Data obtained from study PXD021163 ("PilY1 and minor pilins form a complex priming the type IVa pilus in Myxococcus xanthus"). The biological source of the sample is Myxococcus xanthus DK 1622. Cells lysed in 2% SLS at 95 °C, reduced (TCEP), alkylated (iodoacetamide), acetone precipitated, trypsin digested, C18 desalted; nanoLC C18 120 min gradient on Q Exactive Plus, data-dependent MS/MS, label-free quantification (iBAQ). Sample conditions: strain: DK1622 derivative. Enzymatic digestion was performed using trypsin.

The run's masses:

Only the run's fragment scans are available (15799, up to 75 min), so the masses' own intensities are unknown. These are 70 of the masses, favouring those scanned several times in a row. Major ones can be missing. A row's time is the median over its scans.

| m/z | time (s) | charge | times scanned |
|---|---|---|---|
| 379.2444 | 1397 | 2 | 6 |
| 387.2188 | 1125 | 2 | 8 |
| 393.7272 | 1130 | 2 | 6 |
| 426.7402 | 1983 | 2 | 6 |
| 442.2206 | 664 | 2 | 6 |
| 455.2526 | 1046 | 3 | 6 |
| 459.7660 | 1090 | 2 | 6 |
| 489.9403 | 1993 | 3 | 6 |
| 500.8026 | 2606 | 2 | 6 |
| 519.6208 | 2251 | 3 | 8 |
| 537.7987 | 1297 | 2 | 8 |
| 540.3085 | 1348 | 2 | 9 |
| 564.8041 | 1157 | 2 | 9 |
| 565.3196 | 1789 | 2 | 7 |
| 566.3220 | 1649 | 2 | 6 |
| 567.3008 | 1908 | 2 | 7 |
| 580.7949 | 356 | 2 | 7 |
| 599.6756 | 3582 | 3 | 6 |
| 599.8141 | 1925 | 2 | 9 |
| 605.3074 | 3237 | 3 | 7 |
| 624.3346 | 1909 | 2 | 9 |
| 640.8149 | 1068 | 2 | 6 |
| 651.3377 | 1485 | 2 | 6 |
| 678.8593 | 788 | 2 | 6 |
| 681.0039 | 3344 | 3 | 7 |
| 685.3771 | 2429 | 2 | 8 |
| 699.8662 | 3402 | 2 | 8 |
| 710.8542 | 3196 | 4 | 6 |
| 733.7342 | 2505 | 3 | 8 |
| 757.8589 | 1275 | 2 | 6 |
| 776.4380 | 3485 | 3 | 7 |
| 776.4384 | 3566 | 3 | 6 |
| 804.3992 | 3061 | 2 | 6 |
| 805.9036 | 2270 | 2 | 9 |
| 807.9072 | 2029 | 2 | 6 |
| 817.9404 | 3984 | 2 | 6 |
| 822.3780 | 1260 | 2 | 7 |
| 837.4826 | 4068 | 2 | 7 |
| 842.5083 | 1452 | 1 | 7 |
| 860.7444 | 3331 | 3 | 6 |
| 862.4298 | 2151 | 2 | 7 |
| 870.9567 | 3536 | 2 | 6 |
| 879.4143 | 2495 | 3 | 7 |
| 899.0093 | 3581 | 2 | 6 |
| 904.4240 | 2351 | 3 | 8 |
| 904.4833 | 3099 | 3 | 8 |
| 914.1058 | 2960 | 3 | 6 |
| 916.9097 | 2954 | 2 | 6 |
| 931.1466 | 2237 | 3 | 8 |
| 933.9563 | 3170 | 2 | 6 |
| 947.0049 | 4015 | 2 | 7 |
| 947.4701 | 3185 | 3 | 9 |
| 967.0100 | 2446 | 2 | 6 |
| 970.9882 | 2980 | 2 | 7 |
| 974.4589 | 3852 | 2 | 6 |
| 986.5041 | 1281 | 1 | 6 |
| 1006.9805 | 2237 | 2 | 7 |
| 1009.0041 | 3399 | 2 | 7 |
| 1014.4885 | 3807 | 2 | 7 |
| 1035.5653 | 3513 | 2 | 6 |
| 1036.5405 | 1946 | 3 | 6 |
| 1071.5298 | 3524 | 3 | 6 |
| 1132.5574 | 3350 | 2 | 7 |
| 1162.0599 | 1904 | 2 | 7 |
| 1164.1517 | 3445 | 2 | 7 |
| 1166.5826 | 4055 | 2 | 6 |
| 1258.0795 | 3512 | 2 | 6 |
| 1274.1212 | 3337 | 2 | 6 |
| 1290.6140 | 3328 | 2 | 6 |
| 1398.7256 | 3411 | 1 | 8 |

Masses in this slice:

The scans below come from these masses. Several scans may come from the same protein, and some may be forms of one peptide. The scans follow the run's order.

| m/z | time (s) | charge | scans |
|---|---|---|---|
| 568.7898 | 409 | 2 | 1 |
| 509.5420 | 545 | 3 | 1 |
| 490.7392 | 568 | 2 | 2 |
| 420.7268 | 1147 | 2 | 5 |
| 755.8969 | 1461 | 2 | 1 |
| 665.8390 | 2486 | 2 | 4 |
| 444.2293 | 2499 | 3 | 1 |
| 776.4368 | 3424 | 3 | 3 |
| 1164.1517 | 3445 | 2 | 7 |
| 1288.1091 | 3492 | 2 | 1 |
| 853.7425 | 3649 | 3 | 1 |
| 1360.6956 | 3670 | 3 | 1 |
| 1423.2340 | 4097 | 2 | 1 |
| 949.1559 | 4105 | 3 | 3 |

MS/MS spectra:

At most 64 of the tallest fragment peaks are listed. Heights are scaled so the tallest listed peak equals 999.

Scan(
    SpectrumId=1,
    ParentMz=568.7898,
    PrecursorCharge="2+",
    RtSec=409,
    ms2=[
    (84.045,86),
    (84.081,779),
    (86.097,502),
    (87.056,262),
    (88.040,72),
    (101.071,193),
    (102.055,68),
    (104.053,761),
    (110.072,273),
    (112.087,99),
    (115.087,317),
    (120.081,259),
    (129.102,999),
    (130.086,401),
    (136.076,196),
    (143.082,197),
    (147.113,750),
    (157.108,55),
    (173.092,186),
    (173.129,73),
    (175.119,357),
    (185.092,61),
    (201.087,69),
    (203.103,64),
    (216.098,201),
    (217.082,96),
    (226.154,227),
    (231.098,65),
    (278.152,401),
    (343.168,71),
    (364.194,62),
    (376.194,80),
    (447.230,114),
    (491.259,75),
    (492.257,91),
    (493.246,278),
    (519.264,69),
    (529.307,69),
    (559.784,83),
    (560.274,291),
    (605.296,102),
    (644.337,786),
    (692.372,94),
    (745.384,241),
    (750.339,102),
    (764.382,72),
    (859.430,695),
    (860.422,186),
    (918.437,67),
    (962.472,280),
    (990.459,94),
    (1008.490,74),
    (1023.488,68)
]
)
Putative peptide: RISATDTNMK
How sure: 0.99
Source protein: Lipoprotein (MXAN_7199, Q1CWB1)
Peaks accounted for: {"147.113": "y1 +K", "278.152": "y2 +M", "493.246": "y4 +TN", "529.307": "b5", "644.337": "b6 +D", "745.384": "b7 +T", "859.430": "b8 +N", "990.459": "b9 +M", "129.102": "y1-H2O", "130.086": "y1-NH3", "962.472": "y9-H2O", "364.194": "b7-H2O++", "559.784": "precursor-H2O++", "560.274": "precursor-NH3++", "173.092": "int. AT", "216.098": "int. TN", "217.082": "int. TD", "84.081": "K-NH3 immonium", "86.097": "L/I immonium", "87.056": "N immonium", "88.040": "D immonium", "104.053": "M immonium", "112.087": "R-NH3 immonium"}

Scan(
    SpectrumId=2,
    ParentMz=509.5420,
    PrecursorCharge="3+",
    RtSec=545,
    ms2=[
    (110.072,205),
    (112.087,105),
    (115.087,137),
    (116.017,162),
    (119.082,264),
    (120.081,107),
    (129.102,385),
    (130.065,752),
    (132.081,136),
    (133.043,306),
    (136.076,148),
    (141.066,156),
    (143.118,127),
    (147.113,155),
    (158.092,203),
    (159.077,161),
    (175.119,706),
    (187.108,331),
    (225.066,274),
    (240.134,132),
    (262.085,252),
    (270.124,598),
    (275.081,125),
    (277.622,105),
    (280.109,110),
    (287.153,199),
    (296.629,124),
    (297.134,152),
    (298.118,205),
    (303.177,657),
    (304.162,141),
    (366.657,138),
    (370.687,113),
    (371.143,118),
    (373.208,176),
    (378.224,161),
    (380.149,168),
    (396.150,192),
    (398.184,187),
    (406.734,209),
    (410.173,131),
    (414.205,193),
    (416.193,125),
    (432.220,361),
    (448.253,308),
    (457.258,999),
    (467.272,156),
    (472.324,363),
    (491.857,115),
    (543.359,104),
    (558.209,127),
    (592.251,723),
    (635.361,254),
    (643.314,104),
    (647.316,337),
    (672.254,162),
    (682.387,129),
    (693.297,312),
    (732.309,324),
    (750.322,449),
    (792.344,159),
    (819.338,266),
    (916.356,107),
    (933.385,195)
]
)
Putative peptide: QWTC[Carbamidomethyl]NSGTC[Carbamidomethyl]EQR
How sure: 0.99
Source protein: Lipoprotein (MXAN_7199, Q1CWB1)
Peaks accounted for: {"175.119": "y1 +R", "303.177": "y2 +Q", "432.220": "y3 +E", "592.251": "y4 +C[Carbamidomethyl]", "296.629": "y4++", "693.297": "y5 +T", "750.322": "y6 +G", "416.193": "b3 +QWT", "158.092": "y1-NH3", "414.205": "y3-H2O", "732.309": "y6-H2O", "366.657": "y6-H2O++", "819.338": "y7-H2O", "410.173": "y7-H2O++", "933.385": "y8-H2O", "297.134": "b2-H2O", "298.118": "b2-NH3", "398.184": "b3-H2O", "558.209": "b4-H2O", "672.254": "b5-H2O", "287.153": "a2", "112.087": "R-NH3 immonium", "133.043": "C(cam) immonium"}

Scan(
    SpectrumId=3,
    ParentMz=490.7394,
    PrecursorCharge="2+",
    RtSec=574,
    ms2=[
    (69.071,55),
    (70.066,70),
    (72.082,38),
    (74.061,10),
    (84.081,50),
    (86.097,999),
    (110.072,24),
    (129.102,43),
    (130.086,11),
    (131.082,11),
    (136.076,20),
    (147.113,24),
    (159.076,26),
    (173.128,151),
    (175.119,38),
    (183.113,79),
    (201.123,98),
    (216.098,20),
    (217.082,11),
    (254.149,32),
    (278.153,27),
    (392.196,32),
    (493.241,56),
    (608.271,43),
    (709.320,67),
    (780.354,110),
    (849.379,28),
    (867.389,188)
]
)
Relative to scan 1, the neutral mass is about 156.10 Da lighter. The peaks in common include that scan's y1, y2 and y4.
Putative peptide: ISATDTNMK
How sure: 0.99
Source protein: Lipoprotein (MXAN_7199, Q1CWB1)
Peaks accounted for: {"147.113": "y1 +K", "278.153": "y2 +M", "392.196": "y3 +N", "493.241": "y4 +T", "608.271": "y5 +D", "709.320": "y6 +T", "780.354": "y7 +A", "867.389": "y8 +S", "201.123": "b2 +IS", "129.102": "y1-H2O", "130.086": "y1-NH3", "849.379": "y8-H2O", "183.113": "b2-H2O", "254.149": "b3-H2O", "173.128": "a2", "131.082": "int. SA-CO", "159.076": "int. SA", "216.098": "int. TN", "217.082": "int. TD", "74.061": "T immonium", "84.081": "K-NH3 immonium", "86.097": "L/I immonium"}

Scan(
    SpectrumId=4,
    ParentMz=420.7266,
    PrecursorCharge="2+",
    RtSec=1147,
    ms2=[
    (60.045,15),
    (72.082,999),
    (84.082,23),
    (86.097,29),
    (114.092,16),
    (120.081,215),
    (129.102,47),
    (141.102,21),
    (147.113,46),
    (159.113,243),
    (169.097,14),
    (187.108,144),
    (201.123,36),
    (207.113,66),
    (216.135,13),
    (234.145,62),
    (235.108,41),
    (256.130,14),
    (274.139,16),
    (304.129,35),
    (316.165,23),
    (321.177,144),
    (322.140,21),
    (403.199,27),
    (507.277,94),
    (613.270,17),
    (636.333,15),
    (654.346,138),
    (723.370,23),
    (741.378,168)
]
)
Putative peptide: VSFSVSSK
How sure: 0.99
Source protein: Lipoprotein (MXAN_7199, Q1CWB1)
Peaks accounted for: {"147.113": "y1 +K", "234.145": "y2 +S", "321.177": "y3 +S", "507.277": "y5 +SV", "654.346": "y6 +F", "741.378": "y7 +S", "187.108": "b2 +VS", "129.102": "y1-H2O", "216.135": "y2-H2O", "636.333": "y6-H2O", "723.370": "y7-H2O", "169.097": "b2-H2O", "316.165": "b3-H2O", "403.199": "b4-H2O", "159.113": "a2", "207.113": "int. SF-CO", "235.108": "int. SF", "256.130": "int. SVS-H2O", "274.139": "int. SVS", "304.129": "int. SFS-H2O", "322.140": "int. SFS", "60.045": "S immonium", "72.082": "V immonium", "84.082": "K-NH3 immonium", "120.081": "F immonium"}

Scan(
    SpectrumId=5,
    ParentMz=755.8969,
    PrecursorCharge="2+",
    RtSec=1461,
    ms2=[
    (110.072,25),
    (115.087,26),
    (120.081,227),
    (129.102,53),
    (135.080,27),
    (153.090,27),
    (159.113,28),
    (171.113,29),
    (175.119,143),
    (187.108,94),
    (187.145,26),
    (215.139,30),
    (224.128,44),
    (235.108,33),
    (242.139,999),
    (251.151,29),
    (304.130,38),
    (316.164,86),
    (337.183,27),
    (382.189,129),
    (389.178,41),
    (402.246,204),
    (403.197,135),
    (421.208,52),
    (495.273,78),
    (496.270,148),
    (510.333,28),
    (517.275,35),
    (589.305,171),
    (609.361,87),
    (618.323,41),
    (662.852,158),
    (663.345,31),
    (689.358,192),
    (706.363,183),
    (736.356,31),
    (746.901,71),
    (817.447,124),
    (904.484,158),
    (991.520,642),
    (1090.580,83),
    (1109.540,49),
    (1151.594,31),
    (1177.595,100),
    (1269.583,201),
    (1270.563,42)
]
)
Compared with scan 4, the neutral mass is about 670.34 Da heavier. Shared peaks include that scan's b2. Moved by the same mass: scan 4's y1 to 817.447 (y8 here), y2 to 904.484 (y9 here), y3 to 991.520 (y10 here), y5 to 1177.595 (y12 here).
Putative peptide: VSFSVSSKATDGGLR
How sure: 0.99
Source protein: Lipoprotein (MXAN_7199, Q1CWB1)
Peaks accounted for: {"175.119": "y1 +R", "402.246": "y4 +GGL", "517.275": "y5 +D", "618.323": "y6 +T", "689.358": "y7 +A", "817.447": "y8 +K", "904.484": "y9 +S", "991.520": "y10 +S", "496.270": "y10++", "1090.580": "y11 +V", "1177.595": "y12 +S", "589.305": "y12++", "662.852": "y13++ +F", "706.363": "y14++ +S", "187.108": "b2 +VS", "421.208": "b4 +FS", "1109.540": "b11", "316.164": "b3-H2O", "403.197": "b4-H2O", "159.113": "a2", "746.901": "precursor-H2O++", "171.113": "int. GL", "235.108": "int. SF", "120.081": "F immonium"}

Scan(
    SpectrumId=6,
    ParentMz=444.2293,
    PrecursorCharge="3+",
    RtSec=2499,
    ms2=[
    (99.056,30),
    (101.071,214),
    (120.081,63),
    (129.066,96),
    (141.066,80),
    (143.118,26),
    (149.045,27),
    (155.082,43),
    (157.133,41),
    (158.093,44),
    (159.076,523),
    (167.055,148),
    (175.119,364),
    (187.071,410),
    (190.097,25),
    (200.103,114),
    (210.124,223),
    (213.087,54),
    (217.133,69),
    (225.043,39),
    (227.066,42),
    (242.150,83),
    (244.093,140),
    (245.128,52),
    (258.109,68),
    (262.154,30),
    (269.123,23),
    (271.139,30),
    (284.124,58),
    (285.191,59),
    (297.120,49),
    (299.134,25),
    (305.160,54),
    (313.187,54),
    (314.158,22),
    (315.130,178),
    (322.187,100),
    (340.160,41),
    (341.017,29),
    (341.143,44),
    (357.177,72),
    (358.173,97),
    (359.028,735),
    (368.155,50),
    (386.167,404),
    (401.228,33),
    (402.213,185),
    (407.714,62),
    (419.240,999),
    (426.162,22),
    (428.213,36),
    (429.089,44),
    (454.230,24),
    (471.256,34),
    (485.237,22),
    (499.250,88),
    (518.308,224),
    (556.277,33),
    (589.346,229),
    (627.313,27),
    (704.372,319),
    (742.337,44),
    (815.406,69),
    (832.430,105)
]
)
Putative peptide: DAAGAIQDAVPFR
How sure: 0.99
Source protein: Lipoprotein (MXAN_7199, Q1CWB1)
Peaks accounted for: {"175.119": "y1 +R", "322.187": "y2 +F", "419.240": "y3 +P", "210.124": "y3++", "518.308": "y4 +V", "589.346": "y5 +A", "704.372": "y6 +D", "832.430": "y7 +Q", "187.071": "b2 +DA", "258.109": "b3 +A", "315.130": "b4 +G", "386.167": "b5 +A", "499.250": "b6 +I", "627.313": "b7 +Q", "742.337": "b8 +D", "158.093": "y1-NH3", "305.160": "y2-NH3", "401.228": "y3-H2O", "402.213": "y3-NH3", "815.406": "y7-NH3", "407.714": "y7-H2O++", "297.120": "b4-H2O", "368.155": "b5-H2O", "159.076": "a2", "358.173": "a5", "471.256": "a6", "129.066": "int. AG", "200.103": "int. AAG", "217.133": "int. PF-CO", "242.150": "int. IQ", "244.093": "int. QD", "245.128": "int. PF", "271.139": "int. AAGA", "313.187": "int. AIQ", "357.177": "int. IQD", "428.213": "int. AIQD", "101.071": "Q immonium", "120.081": "F immonium"}

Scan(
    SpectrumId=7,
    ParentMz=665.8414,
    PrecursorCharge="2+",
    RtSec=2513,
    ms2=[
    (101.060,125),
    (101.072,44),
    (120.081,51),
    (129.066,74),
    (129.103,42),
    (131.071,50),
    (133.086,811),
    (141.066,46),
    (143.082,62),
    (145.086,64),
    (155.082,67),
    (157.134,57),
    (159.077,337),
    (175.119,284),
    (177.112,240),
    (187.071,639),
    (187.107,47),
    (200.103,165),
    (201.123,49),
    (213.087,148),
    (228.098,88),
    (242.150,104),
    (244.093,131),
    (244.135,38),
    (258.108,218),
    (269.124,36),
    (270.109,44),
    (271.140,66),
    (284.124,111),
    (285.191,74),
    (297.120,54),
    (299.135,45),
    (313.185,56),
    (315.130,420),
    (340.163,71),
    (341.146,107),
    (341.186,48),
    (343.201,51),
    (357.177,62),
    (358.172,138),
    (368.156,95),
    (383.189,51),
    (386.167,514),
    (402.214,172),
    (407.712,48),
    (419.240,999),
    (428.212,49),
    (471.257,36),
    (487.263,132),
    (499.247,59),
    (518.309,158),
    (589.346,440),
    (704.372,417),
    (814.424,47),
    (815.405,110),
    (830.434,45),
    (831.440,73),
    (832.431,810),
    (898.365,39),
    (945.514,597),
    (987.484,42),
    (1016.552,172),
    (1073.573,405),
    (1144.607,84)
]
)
Same neutral mass as scan 6, at another charge and at about the same time. Recurring here: that scan's b5, b6, y1, y3, y4, y5, y6 and y7.
Putative peptide: DAAGAIQDAVPFR
How sure: 0.99
Source protein: Lipoprotein (MXAN_7199, Q1CWB1)
Peaks accounted for: {"175.119": "y1 +R", "419.240": "y3 +PF", "518.309": "y4 +V", "589.346": "y5 +A", "704.372": "y6 +D", "832.431": "y7 +Q", "945.514": "y8 +I", "1016.552": "y9 +A", "1073.573": "y10 +G", "1144.607": "y11 +A", "187.071": "b2 +DA", "258.108": "b3 +A", "315.130": "b4 +G", "386.167": "b5 +A", "499.247": "b6 +I", "402.214": "y3-NH3", "814.424": "y7-H2O", "815.405": "y7-NH3", "407.712": "y7-H2O++", "297.120": "b4-H2O", "368.156": "b5-H2O", "159.077": "a2", "358.172": "a5", "471.257": "a6", "129.066": "int. AG", "143.082": "int. AA", "200.103": "int. AAG", "242.150": "int. IQ", "244.093": "int. QD", "271.140": "int. AAGA", "313.185": "int. AIQ", "357.177": "int. IQD", "383.189": "int. DAVP", "428.212": "int. AIQD", "101.072": "Q immonium", "120.081": "F immonium"}

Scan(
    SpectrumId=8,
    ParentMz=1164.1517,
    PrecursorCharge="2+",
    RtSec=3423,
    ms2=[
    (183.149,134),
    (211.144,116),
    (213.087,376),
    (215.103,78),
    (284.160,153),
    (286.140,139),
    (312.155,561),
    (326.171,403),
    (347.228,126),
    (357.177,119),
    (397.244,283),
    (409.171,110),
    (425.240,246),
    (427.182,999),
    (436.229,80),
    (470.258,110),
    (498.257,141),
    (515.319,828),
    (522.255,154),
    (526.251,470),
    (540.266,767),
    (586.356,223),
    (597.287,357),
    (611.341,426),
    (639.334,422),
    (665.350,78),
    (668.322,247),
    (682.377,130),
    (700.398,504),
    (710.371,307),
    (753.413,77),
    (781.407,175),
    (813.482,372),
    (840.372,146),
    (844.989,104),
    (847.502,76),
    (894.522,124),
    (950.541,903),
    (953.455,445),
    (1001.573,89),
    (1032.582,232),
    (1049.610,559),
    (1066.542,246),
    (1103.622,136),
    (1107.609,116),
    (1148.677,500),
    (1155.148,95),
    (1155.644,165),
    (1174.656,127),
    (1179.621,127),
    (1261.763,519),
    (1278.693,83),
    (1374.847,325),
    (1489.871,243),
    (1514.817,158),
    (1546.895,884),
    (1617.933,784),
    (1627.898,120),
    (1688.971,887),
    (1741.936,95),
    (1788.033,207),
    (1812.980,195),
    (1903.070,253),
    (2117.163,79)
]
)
Putative peptide: LPDVDVAAGDIIVVHINAPATVK
How sure: 0.99
Source protein: Lipoprotein (MXAN_7199, Q1CWB1)
Peaks accounted for: {"347.228": "y3 +TVK", "515.319": "y5 +PA", "586.356": "y6 +A", "700.398": "y7 +N", "813.482": "y8 +I", "950.541": "y9 +H", "1049.610": "y10 +V", "1148.677": "y11 +V", "1261.763": "y12 +I", "1374.847": "y13 +I", "1489.871": "y14 +D", "1546.895": "y15 +G", "1617.933": "y16 +A", "1688.971": "y17 +A", "844.989": "y17++", "1788.033": "y18 +V", "894.522": "y18++", "1903.070": "y19 +D", "1001.573": "y20++ +V", "2117.163": "y21 +D", "1107.609": "y22++ +P", "211.144": "b2 +LP", "326.171": "b3 +D", "425.240": "b4 +V", "540.266": "b5 +D", "639.334": "b6 +V", "710.371": "b7 +A", "781.407": "b8 +A", "953.455": "b10 +GD", "1066.542": "b11 +I", "1179.621": "b12 +I", "1278.693": "b13 +V", "1514.817": "b15 +VH", "1627.898": "b16 +I", "1741.936": "b17 +N", "1812.980": "b18 +A", "1032.582": "y10-NH3", "522.255": "b5-H2O", "183.149": "a2", "397.244": "a4", "611.341": "a6", "682.377": "a7", "753.413": "a8", "1155.148": "precursor-H2O++", "1155.644": "precursor-NH3++", "213.087": "int. PD", "215.103": "int. DV", "286.140": "int. DVA", "312.155": "int. PDV", "357.177": "int. DVAA", "427.182": "int. PDVD", "436.229": "int. HINA", "526.251": "int. PDVDV", "597.287": "int. PDVDVA"}

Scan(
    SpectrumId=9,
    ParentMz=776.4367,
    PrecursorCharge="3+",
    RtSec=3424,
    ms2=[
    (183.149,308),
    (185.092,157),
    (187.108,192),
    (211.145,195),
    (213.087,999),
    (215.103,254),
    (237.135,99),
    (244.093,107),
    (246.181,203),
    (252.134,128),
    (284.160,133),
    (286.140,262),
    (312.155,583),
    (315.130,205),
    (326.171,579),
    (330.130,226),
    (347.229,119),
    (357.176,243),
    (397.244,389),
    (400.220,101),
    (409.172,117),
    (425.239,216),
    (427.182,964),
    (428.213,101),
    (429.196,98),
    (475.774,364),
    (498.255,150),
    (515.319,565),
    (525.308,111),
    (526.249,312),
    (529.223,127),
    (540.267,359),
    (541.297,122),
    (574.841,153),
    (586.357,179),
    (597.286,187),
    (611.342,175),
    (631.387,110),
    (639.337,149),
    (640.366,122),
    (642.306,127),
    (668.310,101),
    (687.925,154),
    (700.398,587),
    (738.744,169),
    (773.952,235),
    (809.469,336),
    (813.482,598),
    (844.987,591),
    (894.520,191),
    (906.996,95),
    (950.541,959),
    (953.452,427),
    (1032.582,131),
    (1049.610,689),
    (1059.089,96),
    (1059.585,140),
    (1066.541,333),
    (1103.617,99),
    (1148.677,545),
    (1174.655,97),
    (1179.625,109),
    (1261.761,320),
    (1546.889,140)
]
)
Same neutral mass as scan 8, at another charge and at about the same time. Shared peaks include scan 8's y8, y9, y10, y11, y12, y15, y17++ and y18++.
Putative peptide: LPDVDVAAGDIIVVHINAPATVK
How sure: 0.99
Source protein: Lipoprotein (MXAN_7199, Q1CWB1)
Peaks accounted for: {"246.181": "y2 +VK", "347.229": "y3 +T", "515.319": "y5 +PA", "586.357": "y6 +A", "700.398": "y7 +N", "813.482": "y8 +I", "950.541": "y9 +H", "475.774": "y9++", "1049.610": "y10 +V", "525.308": "y10++", "1148.677": "y11 +V", "574.841": "y11++", "1261.761": "y12 +I", "631.387": "y12++", "687.925": "y13++ +I", "1546.889": "y15 +GD", "773.952": "y15++", "809.469": "y16++ +A", "844.987": "y17++ +A", "894.520": "y18++ +V", "1059.089": "y21++ +DVD", "738.744": "y22+++ +P", "211.145": "b2 +LP", "326.171": "b3 +D", "425.239": "b4 +V", "540.267": "b5 +D", "639.337": "b6 +V", "953.452": "b10", "1066.541": "b11 +I", "1179.625": "b12 +I", "906.996": "b18++", "1032.582": "y10-NH3", "183.149": "a2", "397.244": "a4", "611.342": "a6", "185.092": "int. PD-CO", "187.108": "int. DV-CO", "213.087": "int. PD", "215.103": "int. DV", "237.135": "int. VH", "244.093": "int. AGD", "286.140": "int. DVA", "312.155": "int. PDV", "315.130": "int. AAGD", "330.130": "int. DVD", "357.176": "int. DVAA", "427.182": "int. PDVD", "429.196": "int. DVDV", "526.249": "int. PDVDV", "597.286": "int. PDVDVA", "1059.585": "y21++ isotope"}

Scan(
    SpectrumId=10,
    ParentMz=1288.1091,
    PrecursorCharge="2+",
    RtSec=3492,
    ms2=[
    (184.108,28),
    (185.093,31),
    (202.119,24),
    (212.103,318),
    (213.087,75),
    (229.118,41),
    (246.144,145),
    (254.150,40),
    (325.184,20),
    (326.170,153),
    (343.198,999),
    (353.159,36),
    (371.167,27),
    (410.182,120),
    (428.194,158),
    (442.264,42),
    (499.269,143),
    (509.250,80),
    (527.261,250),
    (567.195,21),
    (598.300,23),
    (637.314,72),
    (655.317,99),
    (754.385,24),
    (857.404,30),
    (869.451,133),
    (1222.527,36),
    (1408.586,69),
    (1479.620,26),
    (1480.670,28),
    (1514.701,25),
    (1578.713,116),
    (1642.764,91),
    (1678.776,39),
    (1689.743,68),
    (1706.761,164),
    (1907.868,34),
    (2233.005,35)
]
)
Putative peptide: ISATDTNM[Oxidation]KEDWAVGAPSWGVPNL
How sure: 0.90
Source protein: Lipoprotein (MXAN_7199, Q1CWB1)
Peaks accounted for: {"246.144": "y2 +NL", "343.198": "y3 +P", "442.264": "y4 +V", "869.451": "y8", "1222.527": "b11", "1408.586": "b12 +W", "1479.620": "b13 +A", "1578.713": "b14 +V", "1706.761": "b16 +GA", "2233.005": "b21", "229.118": "y2-NH3", "325.184": "y3-H2O", "326.170": "y3-NH3", "754.385": "y7-H2O", "254.150": "b3-H2O", "1514.701": "b14-CH4SO", "1642.764": "b16-CH4SO", "1689.743": "b16-NH3", "1678.776": "a16", "184.108": "int. PN-CO", "185.093": "int. PS", "212.103": "int. PN", "353.159": "int. PSW-H2O", "371.167": "int. PSW", "428.194": "int. PSWG", "527.261": "int. PSWGV"}

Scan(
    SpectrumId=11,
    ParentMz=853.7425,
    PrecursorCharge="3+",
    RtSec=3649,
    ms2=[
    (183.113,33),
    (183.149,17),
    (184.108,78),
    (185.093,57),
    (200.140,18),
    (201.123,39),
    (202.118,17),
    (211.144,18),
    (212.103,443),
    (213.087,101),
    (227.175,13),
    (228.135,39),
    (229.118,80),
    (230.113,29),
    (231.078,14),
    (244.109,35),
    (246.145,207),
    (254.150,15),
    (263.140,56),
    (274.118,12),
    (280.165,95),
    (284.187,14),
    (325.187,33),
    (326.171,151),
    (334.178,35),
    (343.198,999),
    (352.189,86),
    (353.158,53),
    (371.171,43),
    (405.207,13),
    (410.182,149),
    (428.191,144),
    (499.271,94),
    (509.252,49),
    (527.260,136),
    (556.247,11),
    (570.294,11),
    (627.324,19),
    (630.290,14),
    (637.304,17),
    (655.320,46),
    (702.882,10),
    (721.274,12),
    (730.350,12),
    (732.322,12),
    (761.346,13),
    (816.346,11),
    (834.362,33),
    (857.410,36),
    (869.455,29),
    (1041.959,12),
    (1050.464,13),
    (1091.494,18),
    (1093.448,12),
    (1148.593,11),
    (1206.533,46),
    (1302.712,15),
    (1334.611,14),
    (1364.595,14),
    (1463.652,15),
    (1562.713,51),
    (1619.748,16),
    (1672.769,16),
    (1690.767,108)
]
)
Against scan 10, the neutral mass is about 16.00 Da lighter. Recurring here: that scan's y2, y3 and y8. Shifted by that mass: scan 10's b11 to 1206.533, b13 to 1463.652, b14 to 1562.713, b16 to 1690.767.
Putative peptide: ISATDTNMKEDWAVGAPSWGVPNL
How sure: 0.90
Source protein: Lipoprotein (MXAN_7199, Q1CWB1)
Peaks accounted for: {"246.145": "y2 +NL", "343.198": "y3 +P", "869.455": "y8", "201.123": "b2 +IS", "834.362": "b8", "1091.494": "b10 +KE", "1206.533": "b11 +D", "1463.652": "b13 +WA", "732.322": "b13++", "1562.713": "b14 +V", "1619.748": "b15 +G", "1690.767": "b16 +A", "228.135": "y2-H2O", "229.118": "y2-NH3", "325.187": "y3-H2O", "326.171": "y3-NH3", "183.113": "b2-H2O", "254.150": "b3-H2O", "816.346": "b8-H2O", "1672.769": "b16-H2O", "1050.464": "b20-H2O++", "184.108": "int. PN-CO", "185.093": "int. PS", "212.103": "int. PN", "244.109": "int. WG", "274.118": "int. SW", "353.158": "int. PSW-H2O", "371.171": "int. PSW", "428.191": "int. PSWG", "527.260": "int. PSWGV"}

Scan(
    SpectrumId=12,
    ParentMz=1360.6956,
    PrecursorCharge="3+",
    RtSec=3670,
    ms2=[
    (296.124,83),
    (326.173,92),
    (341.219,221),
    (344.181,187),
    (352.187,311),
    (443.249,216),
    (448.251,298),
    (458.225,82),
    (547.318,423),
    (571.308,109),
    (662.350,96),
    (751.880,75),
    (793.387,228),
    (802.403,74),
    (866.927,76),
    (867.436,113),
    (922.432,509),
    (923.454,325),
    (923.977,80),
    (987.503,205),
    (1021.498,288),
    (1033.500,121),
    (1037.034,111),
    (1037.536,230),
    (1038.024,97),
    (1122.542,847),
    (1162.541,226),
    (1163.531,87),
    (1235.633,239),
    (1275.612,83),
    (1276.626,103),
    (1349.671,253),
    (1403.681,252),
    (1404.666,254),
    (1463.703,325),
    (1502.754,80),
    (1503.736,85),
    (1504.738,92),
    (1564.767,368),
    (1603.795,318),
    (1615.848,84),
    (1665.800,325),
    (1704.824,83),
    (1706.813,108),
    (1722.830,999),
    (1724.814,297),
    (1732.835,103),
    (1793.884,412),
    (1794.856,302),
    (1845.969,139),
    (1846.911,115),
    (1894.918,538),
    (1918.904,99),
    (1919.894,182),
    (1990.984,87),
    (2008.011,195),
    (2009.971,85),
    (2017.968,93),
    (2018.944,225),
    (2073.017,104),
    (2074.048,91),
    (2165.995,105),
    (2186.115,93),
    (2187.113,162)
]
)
Putative peptide: LTEVQPNAASHQDLVELQVITAGTTNNITVEMDVTTAR
How sure: 0.99
Source protein: Lipoprotein (MXAN_7199, Q1CWB1)
Peaks accounted for: {"448.251": "y4", "547.318": "y5 +V", "662.350": "y6 +D", "793.387": "y7 +M", "922.432": "y8 +E", "1021.498": "y9 +V", "1122.542": "y10 +T", "1235.633": "y11 +I", "1349.671": "y12 +N", "1463.703": "y13 +N", "1564.767": "y14 +T", "1665.800": "y15 +T", "1722.830": "y16 +G", "1793.884": "y17 +A", "1894.918": "y18 +T", "2008.011": "y19 +I", "344.181": "b3 +LTE", "443.249": "b4 +V", "571.308": "b5 +Q", "1276.626": "b12", "1504.738": "b14 +DL", "1603.795": "b15 +V", "802.403": "b15++", "1732.835": "b16 +E", "866.927": "b16++", "923.454": "b17++ +L", "987.503": "b18++ +Q", "1037.034": "b19++ +V", "2186.115": "b20 +I", "1704.824": "y16-H2O", "1990.984": "y19-NH3", "326.173": "b3-H2O", "341.219": "int. LQV", "458.225": "int. TEVQ", "867.436": "b16++ isotope", "1037.536": "b19++ isotope", "2187.113": "b20 isotope"}

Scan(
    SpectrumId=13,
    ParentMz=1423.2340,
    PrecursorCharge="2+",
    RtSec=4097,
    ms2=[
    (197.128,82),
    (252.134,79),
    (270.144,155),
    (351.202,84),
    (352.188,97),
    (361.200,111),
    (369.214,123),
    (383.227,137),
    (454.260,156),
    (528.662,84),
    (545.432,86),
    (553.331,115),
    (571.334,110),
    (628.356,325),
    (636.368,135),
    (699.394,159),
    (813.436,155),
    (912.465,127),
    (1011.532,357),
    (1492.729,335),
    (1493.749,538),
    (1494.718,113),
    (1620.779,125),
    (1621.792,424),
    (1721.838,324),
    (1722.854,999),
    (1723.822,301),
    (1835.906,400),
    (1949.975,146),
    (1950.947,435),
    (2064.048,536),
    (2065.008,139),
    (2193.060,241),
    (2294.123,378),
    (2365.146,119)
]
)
Putative peptide: VPATLATELDITQGC[Carbamidomethyl]TFTLNAGPIWR
How sure: 0.99
Source protein: Lipoprotein (MXAN_7199, Q1CWB1)
Peaks accounted for: {"361.200": "y2 +WR", "571.334": "y4 +PI", "628.356": "y5 +G", "699.394": "y6 +A", "813.436": "y7 +N", "1492.729": "y13", "1620.779": "y14 +Q", "1721.838": "y15 +T", "1949.975": "y17 +DI", "197.128": "b2 +VP", "369.214": "b4 +AT", "553.331": "b6 +LA", "1011.532": "b10", "351.202": "b4-H2O", "636.368": "b7-H2O", "252.134": "int. PAT-H2O", "270.144": "int. PAT", "383.227": "int. PATL"}

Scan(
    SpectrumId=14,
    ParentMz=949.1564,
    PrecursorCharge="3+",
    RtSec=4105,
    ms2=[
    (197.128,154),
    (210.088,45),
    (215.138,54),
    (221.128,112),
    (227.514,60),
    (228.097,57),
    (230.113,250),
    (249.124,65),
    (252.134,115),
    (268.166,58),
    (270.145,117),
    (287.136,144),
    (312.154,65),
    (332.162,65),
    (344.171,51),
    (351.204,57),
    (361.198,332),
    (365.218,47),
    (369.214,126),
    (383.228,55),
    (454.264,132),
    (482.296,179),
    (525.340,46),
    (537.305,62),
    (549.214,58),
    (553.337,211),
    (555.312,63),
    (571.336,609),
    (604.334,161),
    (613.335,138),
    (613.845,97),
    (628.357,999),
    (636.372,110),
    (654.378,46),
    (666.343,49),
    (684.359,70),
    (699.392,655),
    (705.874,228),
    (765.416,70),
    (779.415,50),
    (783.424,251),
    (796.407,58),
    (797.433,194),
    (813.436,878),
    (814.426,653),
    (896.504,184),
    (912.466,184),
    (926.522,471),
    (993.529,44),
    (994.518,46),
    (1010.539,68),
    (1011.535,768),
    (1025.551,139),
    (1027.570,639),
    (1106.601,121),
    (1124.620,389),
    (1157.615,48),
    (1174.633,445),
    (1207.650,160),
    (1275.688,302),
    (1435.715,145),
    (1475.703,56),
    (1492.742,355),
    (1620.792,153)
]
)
Same neutral mass as scan 13, at another charge and at about the same time. The peaks in common include scan 13's b10, y2, y4, y5, y6, y7, y13 and y14.
Putative peptide: VPATLATELDITQGC[Carbamidomethyl]TFTLNAGPIWR
How sure: 0.98
Source protein: Lipoprotein (MXAN_7199, Q1CWB1)
Peaks accounted for: {"361.198": "y2 +WR", "571.336": "y4 +PI", "628.357": "y5 +G", "699.392": "y6 +A", "813.436": "y7 +N", "926.522": "y8 +L", "1027.570": "y9 +T", "1174.633": "y10 +F", "1275.688": "y11 +T", "1435.715": "y12 +C[Carbamidomethyl]", "1492.742": "y13 +G", "1620.792": "y14 +Q", "197.128": "b2 +VP", "268.166": "b3 +A", "369.214": "b4 +T", "482.296": "b5 +L", "553.337": "b6 +A", "654.378": "b7 +T", "783.424": "b8 +E", "896.504": "b9 +L", "1011.535": "b10 +D", "1124.620": "b11 +I", "344.171": "y2-NH3", "796.407": "y7-NH3", "1010.539": "y9-NH3", "1157.615": "y10-NH3", "1475.703": "y13-NH3", "351.204": "b4-H2O", "636.372": "b7-H2O", "765.416": "b8-H2O", "993.529": "b10-H2O", "1106.601": "b11-H2O", "1207.650": "b12-H2O", "525.340": "a6", "215.138": "int. TL", "221.128": "int. TF-CO", "230.113": "int. TQ", "249.124": "int. TF", "252.134": "int. PAT-H2O", "270.145": "int. PAT", "287.136": "int. TQG", "383.228": "int. PATL", "454.264": "int. PATLA", "555.312": "int. PATLAT"}

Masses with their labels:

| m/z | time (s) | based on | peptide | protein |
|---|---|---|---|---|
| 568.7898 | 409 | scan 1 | RISATDTNMK | Lipoprotein (Q1CWB1) |
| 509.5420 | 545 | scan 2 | QWTC[Carbamidomethyl]NSGTC[Carbamidomethyl]EQR | Lipoprotein (Q1CWB1) |
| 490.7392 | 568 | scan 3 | ISATDTNMK | Lipoprotein (Q1CWB1) |
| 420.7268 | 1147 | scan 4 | VSFSVSSK | Lipoprotein (Q1CWB1) |
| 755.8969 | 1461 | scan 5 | VSFSVSSKATDGGLR | Lipoprotein (Q1CWB1) |
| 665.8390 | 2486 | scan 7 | DAAGAIQDAVPFR | Lipoprotein (Q1CWB1) |
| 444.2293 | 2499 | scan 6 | DAAGAIQDAVPFR | Lipoprotein (Q1CWB1) |
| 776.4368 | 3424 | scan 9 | LPDVDVAAGDIIVVHINAPATVK | Lipoprotein (Q1CWB1) |
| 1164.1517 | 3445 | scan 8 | LPDVDVAAGDIIVVHINAPATVK | Lipoprotein (Q1CWB1) |
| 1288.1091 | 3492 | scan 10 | ISATDTNM[Oxidation]KEDWAVGAPSWGVPNL | Lipoprotein (Q1CWB1) |
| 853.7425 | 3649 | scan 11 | ISATDTNMKEDWAVGAPSWGVPNL | Lipoprotein (Q1CWB1) |
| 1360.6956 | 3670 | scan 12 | LTEVQPNAASHQDLVELQVITAGTTNNITVEMDVTTAR | Lipoprotein (Q1CWB1) |
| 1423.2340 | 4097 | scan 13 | VPATLATELDITQGC[Carbamidomethyl]TFTLNAGPIWR | Lipoprotein (Q1CWB1) |
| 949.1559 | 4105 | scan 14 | VPATLATELDITQGC[Carbamidomethyl]TFTLNAGPIWR | Lipoprotein (Q1CWB1) |

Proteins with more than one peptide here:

- Scans 1, 2, 3, 4, 5, 6, 7, 8, 9, 10, 11, 12, 13 and 14: 10 peptides of Lipoprotein (MXAN_7199, Q1CWB1). These scans cover residues 44-55, 188-202, 292-317, 440-477, 482-504, 550-562 and 625-649 of its 649 residues.